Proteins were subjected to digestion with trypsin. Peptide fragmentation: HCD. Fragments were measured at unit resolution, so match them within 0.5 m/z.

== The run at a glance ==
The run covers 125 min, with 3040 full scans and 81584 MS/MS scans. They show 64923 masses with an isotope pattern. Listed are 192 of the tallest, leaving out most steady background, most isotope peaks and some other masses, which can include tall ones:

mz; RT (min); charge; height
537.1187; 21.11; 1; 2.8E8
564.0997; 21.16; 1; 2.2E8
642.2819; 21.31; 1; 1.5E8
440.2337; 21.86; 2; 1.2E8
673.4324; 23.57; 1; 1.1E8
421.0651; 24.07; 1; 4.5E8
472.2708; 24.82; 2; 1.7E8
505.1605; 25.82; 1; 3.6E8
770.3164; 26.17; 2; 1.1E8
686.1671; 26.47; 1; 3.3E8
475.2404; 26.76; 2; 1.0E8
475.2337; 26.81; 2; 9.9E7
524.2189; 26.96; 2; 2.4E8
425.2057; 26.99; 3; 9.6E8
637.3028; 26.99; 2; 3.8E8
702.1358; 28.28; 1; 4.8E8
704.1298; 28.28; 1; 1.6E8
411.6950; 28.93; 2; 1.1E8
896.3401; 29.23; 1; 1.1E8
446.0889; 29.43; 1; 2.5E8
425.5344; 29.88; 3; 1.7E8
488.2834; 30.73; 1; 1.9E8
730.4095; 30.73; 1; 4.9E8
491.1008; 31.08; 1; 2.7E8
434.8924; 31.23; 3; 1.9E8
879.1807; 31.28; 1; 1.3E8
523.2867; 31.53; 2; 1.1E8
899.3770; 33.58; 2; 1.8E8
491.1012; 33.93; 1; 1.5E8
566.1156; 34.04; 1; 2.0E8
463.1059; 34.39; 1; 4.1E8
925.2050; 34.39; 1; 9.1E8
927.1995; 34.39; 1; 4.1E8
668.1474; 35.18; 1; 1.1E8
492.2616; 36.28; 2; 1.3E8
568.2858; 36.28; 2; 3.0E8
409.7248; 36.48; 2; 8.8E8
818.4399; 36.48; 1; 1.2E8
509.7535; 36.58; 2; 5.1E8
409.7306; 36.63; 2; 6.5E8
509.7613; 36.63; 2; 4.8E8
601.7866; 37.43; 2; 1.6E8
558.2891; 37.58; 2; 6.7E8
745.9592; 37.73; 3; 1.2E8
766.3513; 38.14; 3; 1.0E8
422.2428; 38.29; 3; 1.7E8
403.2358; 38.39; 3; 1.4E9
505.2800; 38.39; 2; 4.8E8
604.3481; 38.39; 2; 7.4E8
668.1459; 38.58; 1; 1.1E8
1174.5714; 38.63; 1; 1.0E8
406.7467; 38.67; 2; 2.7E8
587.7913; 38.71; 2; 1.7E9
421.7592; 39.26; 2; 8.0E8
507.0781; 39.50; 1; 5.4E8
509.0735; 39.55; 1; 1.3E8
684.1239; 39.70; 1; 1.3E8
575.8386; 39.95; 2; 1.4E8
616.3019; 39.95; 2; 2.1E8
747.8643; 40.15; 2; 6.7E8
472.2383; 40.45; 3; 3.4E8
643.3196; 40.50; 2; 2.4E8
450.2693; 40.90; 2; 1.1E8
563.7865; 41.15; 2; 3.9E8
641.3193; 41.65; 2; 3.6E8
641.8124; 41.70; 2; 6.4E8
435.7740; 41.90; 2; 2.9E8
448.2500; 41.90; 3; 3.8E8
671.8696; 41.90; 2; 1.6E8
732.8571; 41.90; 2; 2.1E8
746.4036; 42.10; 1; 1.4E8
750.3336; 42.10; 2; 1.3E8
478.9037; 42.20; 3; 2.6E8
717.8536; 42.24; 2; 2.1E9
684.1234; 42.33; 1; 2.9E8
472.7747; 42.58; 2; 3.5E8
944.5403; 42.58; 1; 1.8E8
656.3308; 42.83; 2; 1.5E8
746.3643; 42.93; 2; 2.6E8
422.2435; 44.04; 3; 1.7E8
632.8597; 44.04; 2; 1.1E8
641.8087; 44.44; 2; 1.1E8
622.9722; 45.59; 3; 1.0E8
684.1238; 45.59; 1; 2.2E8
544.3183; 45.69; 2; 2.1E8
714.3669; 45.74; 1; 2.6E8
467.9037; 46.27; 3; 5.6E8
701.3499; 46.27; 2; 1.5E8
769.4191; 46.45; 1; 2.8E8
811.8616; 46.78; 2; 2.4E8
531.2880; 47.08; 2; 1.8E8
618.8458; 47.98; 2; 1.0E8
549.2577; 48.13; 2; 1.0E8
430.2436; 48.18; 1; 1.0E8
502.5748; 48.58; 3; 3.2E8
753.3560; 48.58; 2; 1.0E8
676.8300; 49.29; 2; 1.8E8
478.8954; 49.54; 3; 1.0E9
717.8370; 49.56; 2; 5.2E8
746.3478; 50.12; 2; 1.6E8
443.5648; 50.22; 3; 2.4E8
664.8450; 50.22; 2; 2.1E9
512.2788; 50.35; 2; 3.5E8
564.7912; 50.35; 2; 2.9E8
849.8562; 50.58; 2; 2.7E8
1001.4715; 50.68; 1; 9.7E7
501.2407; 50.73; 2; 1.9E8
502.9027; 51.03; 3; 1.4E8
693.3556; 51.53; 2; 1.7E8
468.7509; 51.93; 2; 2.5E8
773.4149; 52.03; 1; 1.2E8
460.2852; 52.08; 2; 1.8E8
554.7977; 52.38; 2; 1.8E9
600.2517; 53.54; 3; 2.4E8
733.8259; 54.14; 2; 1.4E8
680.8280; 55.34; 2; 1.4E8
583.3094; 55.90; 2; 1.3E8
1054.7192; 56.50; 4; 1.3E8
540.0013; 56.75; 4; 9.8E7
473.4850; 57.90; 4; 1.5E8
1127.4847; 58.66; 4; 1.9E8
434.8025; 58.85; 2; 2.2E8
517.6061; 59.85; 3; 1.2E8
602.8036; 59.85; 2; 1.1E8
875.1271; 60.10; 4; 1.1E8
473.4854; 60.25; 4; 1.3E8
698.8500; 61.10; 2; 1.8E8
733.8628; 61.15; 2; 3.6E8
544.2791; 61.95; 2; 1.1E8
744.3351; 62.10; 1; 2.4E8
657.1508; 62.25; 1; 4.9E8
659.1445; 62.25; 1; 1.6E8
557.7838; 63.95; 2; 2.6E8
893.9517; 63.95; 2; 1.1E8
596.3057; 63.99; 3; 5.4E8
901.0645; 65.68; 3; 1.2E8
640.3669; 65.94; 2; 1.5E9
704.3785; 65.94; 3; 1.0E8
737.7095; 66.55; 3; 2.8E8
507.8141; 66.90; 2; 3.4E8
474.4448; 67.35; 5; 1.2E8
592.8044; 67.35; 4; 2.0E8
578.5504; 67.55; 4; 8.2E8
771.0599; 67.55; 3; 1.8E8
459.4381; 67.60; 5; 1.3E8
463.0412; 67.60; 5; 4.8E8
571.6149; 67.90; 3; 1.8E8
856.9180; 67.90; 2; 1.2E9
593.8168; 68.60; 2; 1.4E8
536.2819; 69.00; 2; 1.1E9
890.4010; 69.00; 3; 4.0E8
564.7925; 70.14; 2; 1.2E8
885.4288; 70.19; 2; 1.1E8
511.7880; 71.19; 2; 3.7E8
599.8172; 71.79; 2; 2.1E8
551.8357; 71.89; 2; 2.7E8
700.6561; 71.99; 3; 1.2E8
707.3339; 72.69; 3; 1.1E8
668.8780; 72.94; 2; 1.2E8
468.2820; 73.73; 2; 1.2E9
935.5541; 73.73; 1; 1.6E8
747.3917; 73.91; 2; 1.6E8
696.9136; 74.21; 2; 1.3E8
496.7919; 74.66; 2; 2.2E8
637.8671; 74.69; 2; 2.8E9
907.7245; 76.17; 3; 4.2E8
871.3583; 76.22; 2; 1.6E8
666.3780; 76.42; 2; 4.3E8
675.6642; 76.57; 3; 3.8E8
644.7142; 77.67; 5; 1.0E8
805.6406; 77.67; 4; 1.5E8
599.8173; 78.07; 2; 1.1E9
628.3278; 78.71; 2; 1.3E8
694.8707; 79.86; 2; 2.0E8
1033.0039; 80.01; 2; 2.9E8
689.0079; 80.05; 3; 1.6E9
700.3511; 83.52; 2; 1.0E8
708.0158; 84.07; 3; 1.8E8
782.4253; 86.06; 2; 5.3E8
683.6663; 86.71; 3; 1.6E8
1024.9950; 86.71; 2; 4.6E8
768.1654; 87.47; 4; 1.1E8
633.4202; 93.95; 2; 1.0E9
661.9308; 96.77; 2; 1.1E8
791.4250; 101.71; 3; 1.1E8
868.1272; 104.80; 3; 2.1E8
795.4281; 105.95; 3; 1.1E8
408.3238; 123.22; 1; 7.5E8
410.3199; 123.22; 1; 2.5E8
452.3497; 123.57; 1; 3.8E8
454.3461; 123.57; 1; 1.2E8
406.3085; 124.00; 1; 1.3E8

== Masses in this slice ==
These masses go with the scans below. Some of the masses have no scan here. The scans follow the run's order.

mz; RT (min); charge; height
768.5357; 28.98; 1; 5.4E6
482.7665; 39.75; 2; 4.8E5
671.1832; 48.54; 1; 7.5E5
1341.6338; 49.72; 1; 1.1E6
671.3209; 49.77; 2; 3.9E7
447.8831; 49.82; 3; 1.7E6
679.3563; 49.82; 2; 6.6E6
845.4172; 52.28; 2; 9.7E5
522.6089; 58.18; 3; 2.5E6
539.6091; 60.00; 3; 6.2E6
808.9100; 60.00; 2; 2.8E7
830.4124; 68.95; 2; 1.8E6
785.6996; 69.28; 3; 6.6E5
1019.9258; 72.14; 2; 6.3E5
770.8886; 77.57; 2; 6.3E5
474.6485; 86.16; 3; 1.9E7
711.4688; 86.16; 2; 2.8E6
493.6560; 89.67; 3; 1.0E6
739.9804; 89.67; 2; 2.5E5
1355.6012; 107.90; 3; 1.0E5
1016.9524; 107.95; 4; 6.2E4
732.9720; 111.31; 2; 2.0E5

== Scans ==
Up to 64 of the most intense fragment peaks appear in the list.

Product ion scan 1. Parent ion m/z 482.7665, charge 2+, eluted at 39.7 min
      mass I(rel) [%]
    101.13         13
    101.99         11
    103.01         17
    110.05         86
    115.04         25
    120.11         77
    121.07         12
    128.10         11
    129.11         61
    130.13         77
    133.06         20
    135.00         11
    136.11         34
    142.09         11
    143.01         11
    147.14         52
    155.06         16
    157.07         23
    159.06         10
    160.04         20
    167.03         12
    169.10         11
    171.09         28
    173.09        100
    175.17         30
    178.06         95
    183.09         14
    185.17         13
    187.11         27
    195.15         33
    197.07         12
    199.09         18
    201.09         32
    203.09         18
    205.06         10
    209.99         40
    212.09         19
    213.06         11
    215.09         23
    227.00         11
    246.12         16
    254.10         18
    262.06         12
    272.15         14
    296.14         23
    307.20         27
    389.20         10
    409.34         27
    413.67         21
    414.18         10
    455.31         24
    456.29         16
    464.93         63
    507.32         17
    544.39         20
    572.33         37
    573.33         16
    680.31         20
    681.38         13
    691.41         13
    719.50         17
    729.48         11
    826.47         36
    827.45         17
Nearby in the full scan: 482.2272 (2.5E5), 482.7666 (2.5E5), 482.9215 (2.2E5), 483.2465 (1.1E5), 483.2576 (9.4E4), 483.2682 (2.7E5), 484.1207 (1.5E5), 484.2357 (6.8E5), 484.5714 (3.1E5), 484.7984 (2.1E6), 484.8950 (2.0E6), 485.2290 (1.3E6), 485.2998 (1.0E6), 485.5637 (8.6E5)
Candidate: HGTLYFVK (very strong, 99%)
Identified fragments:
147.14,y1
246.12,y2
195.15,b2
296.14,b3
409.34,b4
572.33,b5
719.50,b6
129.11,y1-H2O
130.13,y1-NH3
120.11,Imm-F
136.11,Imm-Y
573.33,b5 iso1

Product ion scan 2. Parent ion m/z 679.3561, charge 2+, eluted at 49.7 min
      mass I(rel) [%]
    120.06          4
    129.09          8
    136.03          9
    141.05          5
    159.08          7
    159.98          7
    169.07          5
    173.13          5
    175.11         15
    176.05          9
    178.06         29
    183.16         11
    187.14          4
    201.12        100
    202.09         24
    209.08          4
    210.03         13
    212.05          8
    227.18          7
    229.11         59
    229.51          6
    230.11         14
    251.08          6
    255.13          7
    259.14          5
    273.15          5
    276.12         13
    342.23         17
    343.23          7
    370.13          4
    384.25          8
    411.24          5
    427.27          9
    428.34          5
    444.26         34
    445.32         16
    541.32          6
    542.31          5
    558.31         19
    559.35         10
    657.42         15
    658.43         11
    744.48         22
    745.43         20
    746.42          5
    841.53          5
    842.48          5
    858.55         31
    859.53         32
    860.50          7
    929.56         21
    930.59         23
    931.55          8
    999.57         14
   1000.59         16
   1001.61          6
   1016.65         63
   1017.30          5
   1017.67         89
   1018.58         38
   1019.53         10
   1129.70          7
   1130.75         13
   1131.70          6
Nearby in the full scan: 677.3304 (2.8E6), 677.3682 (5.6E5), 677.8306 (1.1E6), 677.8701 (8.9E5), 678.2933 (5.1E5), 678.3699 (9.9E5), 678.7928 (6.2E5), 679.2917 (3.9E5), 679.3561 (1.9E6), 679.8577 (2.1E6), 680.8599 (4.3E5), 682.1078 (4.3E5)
Candidate: DLLSANSVNPATR (very strong, 99%)
Identified fragments:
175.11,y1
276.12,y2
444.26,y4
558.31,y5
657.42,y6
744.48,y7
858.55,y8
929.56,y9
1016.65,y10
1129.70,y11
229.11,b2
342.23,b3
259.14,y2-NH3
427.27,y4-NH3
541.32,y5-NH3
841.53,y8-NH3
999.57,y10-NH3
411.24,b4-H2O
201.12,a2

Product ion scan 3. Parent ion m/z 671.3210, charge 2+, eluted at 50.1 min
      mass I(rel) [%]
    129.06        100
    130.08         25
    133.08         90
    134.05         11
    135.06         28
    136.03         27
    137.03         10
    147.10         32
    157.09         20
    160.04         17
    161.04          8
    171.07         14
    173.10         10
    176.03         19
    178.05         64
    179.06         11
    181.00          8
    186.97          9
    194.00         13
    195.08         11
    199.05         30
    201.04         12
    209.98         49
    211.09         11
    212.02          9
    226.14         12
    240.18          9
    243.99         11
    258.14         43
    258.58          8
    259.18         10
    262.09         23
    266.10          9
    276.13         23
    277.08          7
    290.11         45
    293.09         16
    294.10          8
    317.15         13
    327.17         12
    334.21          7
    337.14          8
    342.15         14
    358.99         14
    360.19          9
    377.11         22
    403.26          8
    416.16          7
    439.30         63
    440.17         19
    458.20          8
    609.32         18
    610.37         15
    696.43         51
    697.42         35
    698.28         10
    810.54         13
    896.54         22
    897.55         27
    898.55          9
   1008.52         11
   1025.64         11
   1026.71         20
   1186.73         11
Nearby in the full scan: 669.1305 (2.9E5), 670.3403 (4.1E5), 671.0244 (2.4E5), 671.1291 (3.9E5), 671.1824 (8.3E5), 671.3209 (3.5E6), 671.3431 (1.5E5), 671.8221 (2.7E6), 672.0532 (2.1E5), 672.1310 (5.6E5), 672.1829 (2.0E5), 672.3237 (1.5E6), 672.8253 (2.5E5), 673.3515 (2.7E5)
Candidate: GVC[+57.0215]ESISGIYEK (very strong, 99%)
Identified fragments:
147.10,y1
276.13,y2
439.30,y3
609.32,y5
696.43,y6
896.54,y8
1025.64,y9
157.09,b2
317.15,b3
258.14,y2-H2O
1008.52,y9-NH3
129.06,a2
136.03,Imm-Y
440.17,y3 iso1

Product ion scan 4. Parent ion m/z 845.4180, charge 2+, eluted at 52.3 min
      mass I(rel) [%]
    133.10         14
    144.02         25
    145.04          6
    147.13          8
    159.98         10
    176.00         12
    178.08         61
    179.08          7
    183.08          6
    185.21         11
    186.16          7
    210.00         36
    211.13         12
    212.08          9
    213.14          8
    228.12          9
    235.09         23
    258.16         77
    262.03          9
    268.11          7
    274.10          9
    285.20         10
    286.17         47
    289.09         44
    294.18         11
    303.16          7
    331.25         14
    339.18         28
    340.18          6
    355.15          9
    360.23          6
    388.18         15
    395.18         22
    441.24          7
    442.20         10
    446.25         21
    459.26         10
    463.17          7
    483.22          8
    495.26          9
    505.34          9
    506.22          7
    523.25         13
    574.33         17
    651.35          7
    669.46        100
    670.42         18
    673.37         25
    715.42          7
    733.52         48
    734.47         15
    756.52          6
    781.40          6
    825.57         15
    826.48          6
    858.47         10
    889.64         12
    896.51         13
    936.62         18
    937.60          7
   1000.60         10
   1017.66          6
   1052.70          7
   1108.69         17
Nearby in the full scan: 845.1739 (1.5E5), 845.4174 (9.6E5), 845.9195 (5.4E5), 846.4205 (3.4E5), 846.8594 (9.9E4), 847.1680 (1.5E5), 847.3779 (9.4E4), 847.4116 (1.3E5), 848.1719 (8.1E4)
Candidate: [+57.0215]-DLC[+57.0215]QVQGVPLQTM[+15.9949]K (moderate, 70%); alternatively none of these (very weak, 30%)
Identified fragments:
147.13,y1
294.18,y2
395.18,y3
523.25,y4
733.52,y6
889.64,y8
1017.66,y9
286.17,b2
446.25,b3
574.33,b4
673.37,b5
858.47,b7
505.34,y4-H2O
715.42,y6-H2O
1000.60,y9-NH3
268.11,b2-H2O
258.16,a2
734.47,y6 iso1

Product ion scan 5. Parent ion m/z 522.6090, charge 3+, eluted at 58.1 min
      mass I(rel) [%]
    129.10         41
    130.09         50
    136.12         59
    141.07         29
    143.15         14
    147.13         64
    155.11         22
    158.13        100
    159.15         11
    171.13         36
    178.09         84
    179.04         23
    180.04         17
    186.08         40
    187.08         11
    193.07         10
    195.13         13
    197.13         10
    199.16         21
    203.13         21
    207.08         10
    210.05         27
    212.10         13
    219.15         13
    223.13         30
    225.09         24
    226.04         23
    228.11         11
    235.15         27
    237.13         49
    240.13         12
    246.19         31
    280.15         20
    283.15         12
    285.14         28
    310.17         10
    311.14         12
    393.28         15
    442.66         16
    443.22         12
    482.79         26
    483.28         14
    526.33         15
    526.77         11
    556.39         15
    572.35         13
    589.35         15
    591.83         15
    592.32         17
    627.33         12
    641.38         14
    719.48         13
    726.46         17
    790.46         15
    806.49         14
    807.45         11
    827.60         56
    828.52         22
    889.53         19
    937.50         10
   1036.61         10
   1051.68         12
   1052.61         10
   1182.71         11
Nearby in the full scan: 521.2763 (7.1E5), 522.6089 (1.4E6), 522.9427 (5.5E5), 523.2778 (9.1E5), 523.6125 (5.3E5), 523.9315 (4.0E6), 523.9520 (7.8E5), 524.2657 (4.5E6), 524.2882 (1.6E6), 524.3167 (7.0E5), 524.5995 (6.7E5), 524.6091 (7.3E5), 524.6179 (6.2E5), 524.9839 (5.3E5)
Candidate: NAVVMSHGTLYFVK (very strong, 99%)
Identified fragments:
147.13,y1
246.19,y2
393.28,y3
197.13,y3^2
556.39,y4
827.60,y7
482.79,y8^2
1051.68,y9
526.33,y9^2
1182.71,y10
591.83,y10^2
641.38,y11^2
726.46,y13^2
186.08,b2
285.14,b3
129.10,y1-H2O
130.09,y1-NH3
158.13,a2
136.12,Imm-Y
828.52,y7 iso1
1052.61,y9 iso1

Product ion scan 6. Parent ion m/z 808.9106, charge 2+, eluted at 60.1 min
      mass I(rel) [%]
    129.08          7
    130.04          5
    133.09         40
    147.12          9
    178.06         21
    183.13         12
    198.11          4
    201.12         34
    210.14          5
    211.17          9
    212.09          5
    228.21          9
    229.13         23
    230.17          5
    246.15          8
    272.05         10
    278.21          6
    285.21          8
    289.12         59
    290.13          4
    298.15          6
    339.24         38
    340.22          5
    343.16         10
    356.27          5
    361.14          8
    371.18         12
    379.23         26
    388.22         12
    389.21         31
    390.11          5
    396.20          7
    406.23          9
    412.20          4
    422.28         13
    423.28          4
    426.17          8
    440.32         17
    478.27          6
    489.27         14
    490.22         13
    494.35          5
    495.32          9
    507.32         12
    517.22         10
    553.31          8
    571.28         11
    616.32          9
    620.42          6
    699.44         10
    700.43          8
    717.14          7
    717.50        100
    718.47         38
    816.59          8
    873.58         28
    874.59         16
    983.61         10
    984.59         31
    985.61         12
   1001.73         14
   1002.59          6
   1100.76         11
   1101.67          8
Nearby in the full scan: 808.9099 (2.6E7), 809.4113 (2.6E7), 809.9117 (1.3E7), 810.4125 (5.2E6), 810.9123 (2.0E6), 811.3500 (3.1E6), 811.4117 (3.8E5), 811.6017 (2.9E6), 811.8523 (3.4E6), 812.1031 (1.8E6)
Candidate: DLC[+57.0215]QVQGVPLQTMK (very strong, 99%)
Identified fragments:
147.12,y1
278.21,y2
379.23,y3
507.32,y4
620.42,y5
717.50,y6
816.59,y7
873.58,y8
1001.73,y9
1100.76,y10
229.13,b2
389.21,b3
517.22,b4
616.32,b5
129.08,y1-H2O
699.44,y6-H2O
983.61,y9-H2O
984.59,y9-NH3
211.17,b2-H2O
371.18,b3-H2O
201.12,a2
489.27,a4 or y4-H2O
390.11,b3 iso1
718.47,y6 iso1
874.59,y8 iso1
985.61,y9-NH3 iso1
1002.59,y9 iso1
1101.67,y10 iso1

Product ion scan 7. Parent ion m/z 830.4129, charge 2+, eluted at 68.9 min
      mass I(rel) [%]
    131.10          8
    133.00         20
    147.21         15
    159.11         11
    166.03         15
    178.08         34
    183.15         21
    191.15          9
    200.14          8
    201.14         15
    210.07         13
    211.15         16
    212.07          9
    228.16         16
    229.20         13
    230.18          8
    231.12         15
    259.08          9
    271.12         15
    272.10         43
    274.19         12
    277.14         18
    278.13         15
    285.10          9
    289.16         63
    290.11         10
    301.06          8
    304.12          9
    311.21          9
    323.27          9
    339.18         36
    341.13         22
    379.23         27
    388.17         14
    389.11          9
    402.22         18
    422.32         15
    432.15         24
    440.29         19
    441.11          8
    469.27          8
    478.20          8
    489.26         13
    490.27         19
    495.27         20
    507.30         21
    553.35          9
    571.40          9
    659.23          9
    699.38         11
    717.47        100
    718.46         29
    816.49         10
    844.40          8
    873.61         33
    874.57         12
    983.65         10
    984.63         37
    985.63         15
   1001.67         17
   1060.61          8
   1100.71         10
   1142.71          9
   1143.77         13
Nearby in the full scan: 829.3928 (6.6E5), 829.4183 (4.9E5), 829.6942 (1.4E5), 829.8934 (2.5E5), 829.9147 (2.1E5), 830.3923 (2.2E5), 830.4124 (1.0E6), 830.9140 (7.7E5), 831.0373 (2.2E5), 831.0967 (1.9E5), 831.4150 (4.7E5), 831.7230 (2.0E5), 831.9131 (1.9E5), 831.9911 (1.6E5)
Against scan 6, this peptide measures about 43.00 Da heavier. Recurring here: scan 6's y1, y3, y4, y6, y7, y8, y9 and y10. Shifted by that mass: that scan's b2 to 272.10, b3 to 432.15, b5 to 659.23.
Candidate: [+43.0058]-DLC[+57.0215]QVQGVPLQTMK (strong, 90%)
Identified fragments:
147.21,y1
379.23,y3
507.30,y4
717.47,y6
816.49,y7
873.61,y8
1001.67,y9
1100.71,y10
159.11,b1
272.10,b2
432.15,b3
659.23,b5
844.40,b7
489.26,y4-H2O
490.27,y4-NH3
131.10,a1
718.46,y6 iso1
874.57,y8 iso1

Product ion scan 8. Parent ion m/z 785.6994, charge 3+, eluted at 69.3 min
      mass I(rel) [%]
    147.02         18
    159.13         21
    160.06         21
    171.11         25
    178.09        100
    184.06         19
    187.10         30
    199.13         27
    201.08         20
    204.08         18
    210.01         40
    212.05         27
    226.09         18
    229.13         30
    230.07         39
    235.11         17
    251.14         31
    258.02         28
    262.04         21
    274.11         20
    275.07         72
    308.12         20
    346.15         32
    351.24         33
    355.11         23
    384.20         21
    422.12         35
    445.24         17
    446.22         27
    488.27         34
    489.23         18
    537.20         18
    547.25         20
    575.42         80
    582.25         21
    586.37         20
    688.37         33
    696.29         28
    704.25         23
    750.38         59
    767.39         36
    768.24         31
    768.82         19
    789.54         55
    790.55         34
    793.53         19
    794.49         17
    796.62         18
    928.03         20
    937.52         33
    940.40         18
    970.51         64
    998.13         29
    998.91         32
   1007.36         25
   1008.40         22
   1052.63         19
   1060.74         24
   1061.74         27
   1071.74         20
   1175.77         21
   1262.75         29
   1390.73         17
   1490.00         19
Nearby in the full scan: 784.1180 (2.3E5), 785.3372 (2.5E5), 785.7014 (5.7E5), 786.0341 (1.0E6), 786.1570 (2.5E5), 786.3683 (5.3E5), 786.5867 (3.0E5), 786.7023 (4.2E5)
Candidate: C[+57.0215]NFC[+57.0215]NAVVESNGTLTLSHFGK (very strong, 99%)
Identified fragments:
147.02,y1
204.08,y2
351.24,y3
488.27,y4
575.42,y5
688.37,y6
789.54,y7
1060.74,y10
1390.73,y13
275.07,b2
422.12,b3
582.25,b4
696.29,b5
767.39,b6
384.20,b6^2
187.10,y2-NH3
258.02,b2-NH3
790.55,y7 iso1

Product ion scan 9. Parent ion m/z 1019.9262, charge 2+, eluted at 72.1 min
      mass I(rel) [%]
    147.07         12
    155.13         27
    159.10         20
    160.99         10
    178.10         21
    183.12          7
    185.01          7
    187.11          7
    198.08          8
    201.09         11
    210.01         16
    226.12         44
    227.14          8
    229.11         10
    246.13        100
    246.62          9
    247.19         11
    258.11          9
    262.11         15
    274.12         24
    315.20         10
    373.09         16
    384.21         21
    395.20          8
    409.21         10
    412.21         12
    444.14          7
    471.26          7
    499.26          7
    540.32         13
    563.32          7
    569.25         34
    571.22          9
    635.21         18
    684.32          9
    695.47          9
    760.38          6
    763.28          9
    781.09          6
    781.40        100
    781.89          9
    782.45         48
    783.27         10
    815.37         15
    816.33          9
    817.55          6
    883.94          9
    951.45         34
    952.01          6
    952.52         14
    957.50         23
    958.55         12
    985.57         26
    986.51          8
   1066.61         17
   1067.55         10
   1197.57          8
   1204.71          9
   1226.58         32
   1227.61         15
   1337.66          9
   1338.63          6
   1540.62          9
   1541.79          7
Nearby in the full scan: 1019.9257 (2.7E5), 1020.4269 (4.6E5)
Candidate: C[+57.0215]IPGAWQC[+57.0215]DGLPDC[+57.0215]FDK (very strong, 99%)
Identified fragments:
147.07,y1
262.11,y2
409.21,y3
569.25,y4
684.32,y5
781.40,y6
951.45,y8
1066.61,y9
1226.58,y10
1540.62,y12
274.12,b2
499.26,b5
763.28,y6-H2O
246.13,a2
471.26,a5
1337.66,b12-H2O or y11-NH3
159.10,Imm-W
1067.55,y9 iso1
1227.61,y10 iso1
1541.79,y12 iso1

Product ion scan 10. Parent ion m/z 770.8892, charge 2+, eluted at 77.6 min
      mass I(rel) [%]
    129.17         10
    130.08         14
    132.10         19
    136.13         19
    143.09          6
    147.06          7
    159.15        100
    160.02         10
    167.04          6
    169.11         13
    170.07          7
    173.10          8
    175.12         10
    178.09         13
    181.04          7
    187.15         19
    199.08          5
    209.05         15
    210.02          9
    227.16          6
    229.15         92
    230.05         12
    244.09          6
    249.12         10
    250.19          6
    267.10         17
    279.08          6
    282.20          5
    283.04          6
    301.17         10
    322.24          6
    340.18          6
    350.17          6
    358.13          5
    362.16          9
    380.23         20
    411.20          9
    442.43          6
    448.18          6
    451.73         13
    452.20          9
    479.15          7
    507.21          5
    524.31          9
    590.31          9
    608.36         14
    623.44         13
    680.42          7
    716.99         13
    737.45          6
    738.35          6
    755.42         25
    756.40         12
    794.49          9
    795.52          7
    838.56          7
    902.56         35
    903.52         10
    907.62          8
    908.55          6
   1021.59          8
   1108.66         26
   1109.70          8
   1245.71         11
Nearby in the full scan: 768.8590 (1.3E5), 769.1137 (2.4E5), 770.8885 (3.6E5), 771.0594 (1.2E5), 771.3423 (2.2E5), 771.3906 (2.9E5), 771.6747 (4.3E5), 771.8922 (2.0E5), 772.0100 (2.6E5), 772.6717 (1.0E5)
Candidate: EHIVEFM[+15.9949]PAIEPL (very strong, 99%)
Identified fragments:
132.10,y1
229.15,y2
358.13,y3
267.10,b2
380.23,b3
479.15,b4
608.36,b5
755.42,b6
902.56,b7
451.73,b7^2
340.18,y3-H2O
524.31,y5-H2O
249.12,b2-H2O
362.16,b3-H2O
590.31,b5-H2O
737.45,b6-H2O
756.40,b6 iso1
903.52,b7 iso1

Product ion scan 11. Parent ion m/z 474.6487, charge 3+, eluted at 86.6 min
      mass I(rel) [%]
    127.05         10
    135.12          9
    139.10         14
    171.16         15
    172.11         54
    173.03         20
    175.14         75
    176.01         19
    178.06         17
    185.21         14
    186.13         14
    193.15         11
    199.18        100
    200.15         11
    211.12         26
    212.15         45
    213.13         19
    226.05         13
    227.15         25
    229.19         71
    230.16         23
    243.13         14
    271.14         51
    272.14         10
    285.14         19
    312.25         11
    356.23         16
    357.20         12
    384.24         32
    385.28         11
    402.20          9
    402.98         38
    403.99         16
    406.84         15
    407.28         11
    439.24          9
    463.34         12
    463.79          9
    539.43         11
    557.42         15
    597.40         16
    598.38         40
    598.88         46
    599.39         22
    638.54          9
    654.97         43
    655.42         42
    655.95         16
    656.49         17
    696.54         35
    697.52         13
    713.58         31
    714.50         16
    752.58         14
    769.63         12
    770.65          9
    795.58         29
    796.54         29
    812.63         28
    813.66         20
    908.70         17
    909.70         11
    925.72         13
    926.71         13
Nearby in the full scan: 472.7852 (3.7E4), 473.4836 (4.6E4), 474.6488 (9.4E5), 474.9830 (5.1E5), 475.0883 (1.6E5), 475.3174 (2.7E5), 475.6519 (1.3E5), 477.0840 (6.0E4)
Candidate: LLGNVLVVVLARR (very strong, 99%)
Identified fragments:
175.14,y1
402.20,y3
713.58,y6
812.63,y7
406.84,y7^2
925.72,y8
463.34,y8^2
598.88,y11^2
654.97,y12^2
227.15,b2
384.24,y3-H2O
597.40,y5-NH3
199.18,a2
385.28,y3-H2O iso1
714.50,y6 iso1

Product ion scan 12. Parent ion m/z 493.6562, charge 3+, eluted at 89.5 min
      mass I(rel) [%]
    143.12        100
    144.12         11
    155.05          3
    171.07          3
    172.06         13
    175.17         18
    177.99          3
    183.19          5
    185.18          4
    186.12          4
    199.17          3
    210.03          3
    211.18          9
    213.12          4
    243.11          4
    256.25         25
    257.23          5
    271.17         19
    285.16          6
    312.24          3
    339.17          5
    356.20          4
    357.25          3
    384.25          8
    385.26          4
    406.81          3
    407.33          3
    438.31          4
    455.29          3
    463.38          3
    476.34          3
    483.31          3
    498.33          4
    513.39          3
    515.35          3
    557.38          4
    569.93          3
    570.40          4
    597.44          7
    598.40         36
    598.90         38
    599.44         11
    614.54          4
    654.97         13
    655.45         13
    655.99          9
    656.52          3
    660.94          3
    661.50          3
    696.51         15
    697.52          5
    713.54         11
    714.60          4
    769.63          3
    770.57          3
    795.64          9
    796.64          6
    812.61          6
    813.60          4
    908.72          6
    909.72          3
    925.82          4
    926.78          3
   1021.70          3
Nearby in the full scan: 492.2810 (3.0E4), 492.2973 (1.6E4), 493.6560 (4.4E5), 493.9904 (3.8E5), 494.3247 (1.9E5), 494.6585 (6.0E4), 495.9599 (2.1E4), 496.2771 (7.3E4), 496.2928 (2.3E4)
Compared with scan 11, this peptide measures about 57.02 Da heavier. Shared peaks include scan 11's y1, y6, y7, y7^2, y8, y8^2, y11^2 and y12^2.
Candidate: [+57.0215]-LLGNVLVVVLARR (strong, 90%)
Identified fragments:
175.17,y1
515.35,y4
614.54,y5
713.54,y6
812.61,y7
406.81,y7^2
925.82,y8
463.38,y8^2
569.93,y10^2
598.40,y11^2
654.97,y12^2
171.07,b1
455.29,b4
597.44,y5-NH3
696.51,y6-NH3
795.64,y7-NH3
438.31,b4-NH3
143.12,a1
256.25,a2
697.52,y6-NH3 iso1
714.60,y6 iso1
796.64,y7-NH3 iso1
813.60,y7 iso1
926.78,y8 iso1

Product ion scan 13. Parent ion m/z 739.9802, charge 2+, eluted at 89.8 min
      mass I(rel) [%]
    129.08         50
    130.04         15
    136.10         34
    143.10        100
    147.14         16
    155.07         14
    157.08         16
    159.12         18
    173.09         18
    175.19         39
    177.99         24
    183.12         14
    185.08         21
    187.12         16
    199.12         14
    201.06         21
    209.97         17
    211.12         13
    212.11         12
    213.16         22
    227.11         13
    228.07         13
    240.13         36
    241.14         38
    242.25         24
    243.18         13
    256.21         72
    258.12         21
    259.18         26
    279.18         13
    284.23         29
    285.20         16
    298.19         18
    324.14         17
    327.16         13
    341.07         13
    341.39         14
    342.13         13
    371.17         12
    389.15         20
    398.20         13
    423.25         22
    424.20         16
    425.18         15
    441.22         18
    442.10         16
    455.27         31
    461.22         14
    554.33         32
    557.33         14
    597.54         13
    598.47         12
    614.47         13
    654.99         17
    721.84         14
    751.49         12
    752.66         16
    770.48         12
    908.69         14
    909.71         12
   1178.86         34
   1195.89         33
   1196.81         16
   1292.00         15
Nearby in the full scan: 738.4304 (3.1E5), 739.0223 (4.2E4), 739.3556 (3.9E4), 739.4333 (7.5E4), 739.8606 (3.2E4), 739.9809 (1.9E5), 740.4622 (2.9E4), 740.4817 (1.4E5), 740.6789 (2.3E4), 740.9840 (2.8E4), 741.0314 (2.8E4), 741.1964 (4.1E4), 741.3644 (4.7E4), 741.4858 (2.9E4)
Same neutral mass as scan 12, at another charge and at about the same time. Recurring here: scan 12's b4, y1, y5 and y12^2.
Candidate: [+57.0215]-LLGNVLVVVLARR (strong, 90%)
Identified fragments:
175.19,y1
614.47,y5
1195.89,y11
654.99,y12^2
284.23,b2
341.39,b3
455.27,b4
554.33,b5
143.10,a1
256.21,a2
1196.81,y11 iso1

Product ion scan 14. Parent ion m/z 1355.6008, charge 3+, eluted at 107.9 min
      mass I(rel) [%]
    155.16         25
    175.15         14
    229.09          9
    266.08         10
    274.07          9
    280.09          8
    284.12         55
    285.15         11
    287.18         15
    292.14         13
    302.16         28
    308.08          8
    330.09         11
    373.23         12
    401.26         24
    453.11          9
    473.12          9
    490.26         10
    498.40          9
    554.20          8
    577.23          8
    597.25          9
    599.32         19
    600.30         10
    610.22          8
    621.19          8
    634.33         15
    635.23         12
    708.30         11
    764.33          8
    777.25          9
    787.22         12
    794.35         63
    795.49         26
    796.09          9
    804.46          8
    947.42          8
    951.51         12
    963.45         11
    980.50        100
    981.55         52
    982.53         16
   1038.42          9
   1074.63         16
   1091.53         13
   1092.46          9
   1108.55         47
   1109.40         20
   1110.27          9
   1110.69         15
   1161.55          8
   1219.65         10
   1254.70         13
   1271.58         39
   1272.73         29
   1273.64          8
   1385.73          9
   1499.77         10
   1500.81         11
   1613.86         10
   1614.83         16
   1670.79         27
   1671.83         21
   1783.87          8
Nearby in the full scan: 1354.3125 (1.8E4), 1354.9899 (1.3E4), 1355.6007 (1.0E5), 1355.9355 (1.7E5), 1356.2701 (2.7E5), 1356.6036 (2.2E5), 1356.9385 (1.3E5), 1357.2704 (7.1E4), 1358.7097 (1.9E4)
Candidate: ATEVPVSWESFNNGDC[+57.0215]FILDLGNDIYQWC[+57.0215]GSNSNR (very strong, 99%)
Identified fragments:
175.15,y1
490.26,y4
577.23,y5
634.33,y6
794.35,y7
980.50,y8
1108.55,y9
1271.58,y10
1499.77,y12
1613.86,y13
1670.79,y14
1783.87,y15
302.16,b3
401.26,b4
498.40,b5
597.25,b6
280.09,y5-H2O^2
777.25,y7-NH3
963.45,y8-NH3
155.16,b2-H2O
284.12,b3-H2O
1500.81,b14-H2O
373.23,a4
795.49,y7 iso1
981.55,y8 iso1
1109.40,y9 iso1
1272.73,y10 iso1
1671.83,y14 iso1

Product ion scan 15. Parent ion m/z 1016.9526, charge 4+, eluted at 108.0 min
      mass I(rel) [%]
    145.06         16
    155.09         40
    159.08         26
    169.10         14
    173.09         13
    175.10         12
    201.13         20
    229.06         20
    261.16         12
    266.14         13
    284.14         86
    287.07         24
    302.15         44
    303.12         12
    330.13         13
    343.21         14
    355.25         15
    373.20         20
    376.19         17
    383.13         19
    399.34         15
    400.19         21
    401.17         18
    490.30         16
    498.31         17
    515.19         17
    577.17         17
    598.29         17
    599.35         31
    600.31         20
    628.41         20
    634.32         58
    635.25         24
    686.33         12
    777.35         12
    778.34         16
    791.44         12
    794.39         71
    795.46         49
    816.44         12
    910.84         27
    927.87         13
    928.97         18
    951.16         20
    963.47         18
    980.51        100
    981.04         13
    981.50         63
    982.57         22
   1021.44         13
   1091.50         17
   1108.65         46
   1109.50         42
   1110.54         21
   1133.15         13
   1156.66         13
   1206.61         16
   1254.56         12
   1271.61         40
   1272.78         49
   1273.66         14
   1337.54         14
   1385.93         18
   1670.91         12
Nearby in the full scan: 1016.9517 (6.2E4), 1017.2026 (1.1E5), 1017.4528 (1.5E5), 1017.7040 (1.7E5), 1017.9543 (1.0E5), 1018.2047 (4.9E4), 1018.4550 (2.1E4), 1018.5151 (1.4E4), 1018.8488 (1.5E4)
Same neutral mass as scan 14, at another charge and at about the same time. Shared peaks include scan 14's y1, y4, y6, y7, y8, y9, y10 and y14.
Candidate: ATEVPVSWESFNNGDC[+57.0215]FILDLGNDIYQWC[+57.0215]GSNSNR (strong, 90%)
Identified fragments:
175.10,y1
376.19,y3
490.30,y4
634.32,y6
794.39,y7
980.51,y8
1108.65,y9
1271.61,y10
1670.91,y14
173.09,b2
302.15,b3
201.13,b4^2
498.31,b5
777.35,y7-NH3
963.47,y8-NH3
1091.50,y9-NH3
1254.56,y10-NH3
155.09,b2-H2O
284.14,b3-H2O
145.06,y2^2 or a2
159.08,Imm-W
635.25,y6 iso1

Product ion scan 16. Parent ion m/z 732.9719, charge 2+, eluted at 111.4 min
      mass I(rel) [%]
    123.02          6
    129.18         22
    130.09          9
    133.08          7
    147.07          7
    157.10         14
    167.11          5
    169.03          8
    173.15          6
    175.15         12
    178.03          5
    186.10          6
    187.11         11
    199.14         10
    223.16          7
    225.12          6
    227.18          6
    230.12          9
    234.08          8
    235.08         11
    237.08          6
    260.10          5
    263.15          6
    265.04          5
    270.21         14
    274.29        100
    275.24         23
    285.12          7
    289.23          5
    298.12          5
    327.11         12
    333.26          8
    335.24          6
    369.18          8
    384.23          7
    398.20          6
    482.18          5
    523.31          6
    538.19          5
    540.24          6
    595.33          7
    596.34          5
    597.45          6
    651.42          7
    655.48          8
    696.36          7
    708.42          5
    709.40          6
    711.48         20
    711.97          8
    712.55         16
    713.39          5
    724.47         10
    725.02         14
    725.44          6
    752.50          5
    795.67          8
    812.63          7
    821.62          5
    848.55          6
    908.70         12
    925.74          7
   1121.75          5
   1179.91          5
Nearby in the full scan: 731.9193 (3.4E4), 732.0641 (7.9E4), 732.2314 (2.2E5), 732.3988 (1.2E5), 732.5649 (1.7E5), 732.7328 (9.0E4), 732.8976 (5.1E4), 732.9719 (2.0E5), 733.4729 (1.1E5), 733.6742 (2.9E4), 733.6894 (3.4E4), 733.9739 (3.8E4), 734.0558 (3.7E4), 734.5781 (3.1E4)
Against scan 13, the neutral mass is about 14.02 Da lighter. The peaks in common include scan 13's y1. Moved by the same mass: that scan's b2 to 270.21, b3 to 327.11, b5 to 540.24.
Candidate: [+43.0058]-LLGNVLVVVLARR (strong, 85%); alternatively none of these (very weak, 15%)
Identified fragments:
175.15,y1
812.63,y7
925.74,y8
157.10,b1
270.21,b2
327.11,b3
540.24,b5
752.50,b7
384.23,y3-H2O
597.45,y5-NH3
696.36,y6-NH3
908.70,y8-NH3
1121.75,y10-NH3
523.31,b5-NH3
129.18,a1

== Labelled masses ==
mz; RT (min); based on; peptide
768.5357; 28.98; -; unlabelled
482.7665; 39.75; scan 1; HGTLYFVK
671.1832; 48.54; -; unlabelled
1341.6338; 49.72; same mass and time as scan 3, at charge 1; GVC[+57.0215]ESISGIYEK
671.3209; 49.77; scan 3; GVC[+57.0215]ESISGIYEK
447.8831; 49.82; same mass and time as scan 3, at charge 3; GVC[+57.0215]ESISGIYEK
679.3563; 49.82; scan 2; DLLSANSVNPATR
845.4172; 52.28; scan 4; [+57.0215]-DLC[+57.0215]QVQGVPLQTM[+15.9949]K (uncertain)
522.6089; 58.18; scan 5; NAVVMSHGTLYFVK
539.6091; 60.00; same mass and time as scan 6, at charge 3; DLC[+57.0215]QVQGVPLQTMK
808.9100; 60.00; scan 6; DLC[+57.0215]QVQGVPLQTMK
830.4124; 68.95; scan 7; [+43.0058]-DLC[+57.0215]QVQGVPLQTMK
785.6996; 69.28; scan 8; C[+57.0215]NFC[+57.0215]NAVVESNGTLTLSHFGK
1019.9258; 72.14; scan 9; C[+57.0215]IPGAWQC[+57.0215]DGLPDC[+57.0215]FDK
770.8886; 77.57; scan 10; EHIVEFM[+15.9949]PAIEPL
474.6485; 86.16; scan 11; LLGNVLVVVLARR
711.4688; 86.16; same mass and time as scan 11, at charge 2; LLGNVLVVVLARR
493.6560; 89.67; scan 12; [+57.0215]-LLGNVLVVVLARR
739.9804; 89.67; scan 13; [+57.0215]-LLGNVLVVVLARR
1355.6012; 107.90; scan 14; ATEVPVSWESFNNGDC[+57.0215]FILDLGNDIYQWC[+57.0215]GSNSNR
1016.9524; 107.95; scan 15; ATEVPVSWESFNNGDC[+57.0215]FILDLGNDIYQWC[+57.0215]GSNSNR
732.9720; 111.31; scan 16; [+43.0058]-LLGNVLVVVLARR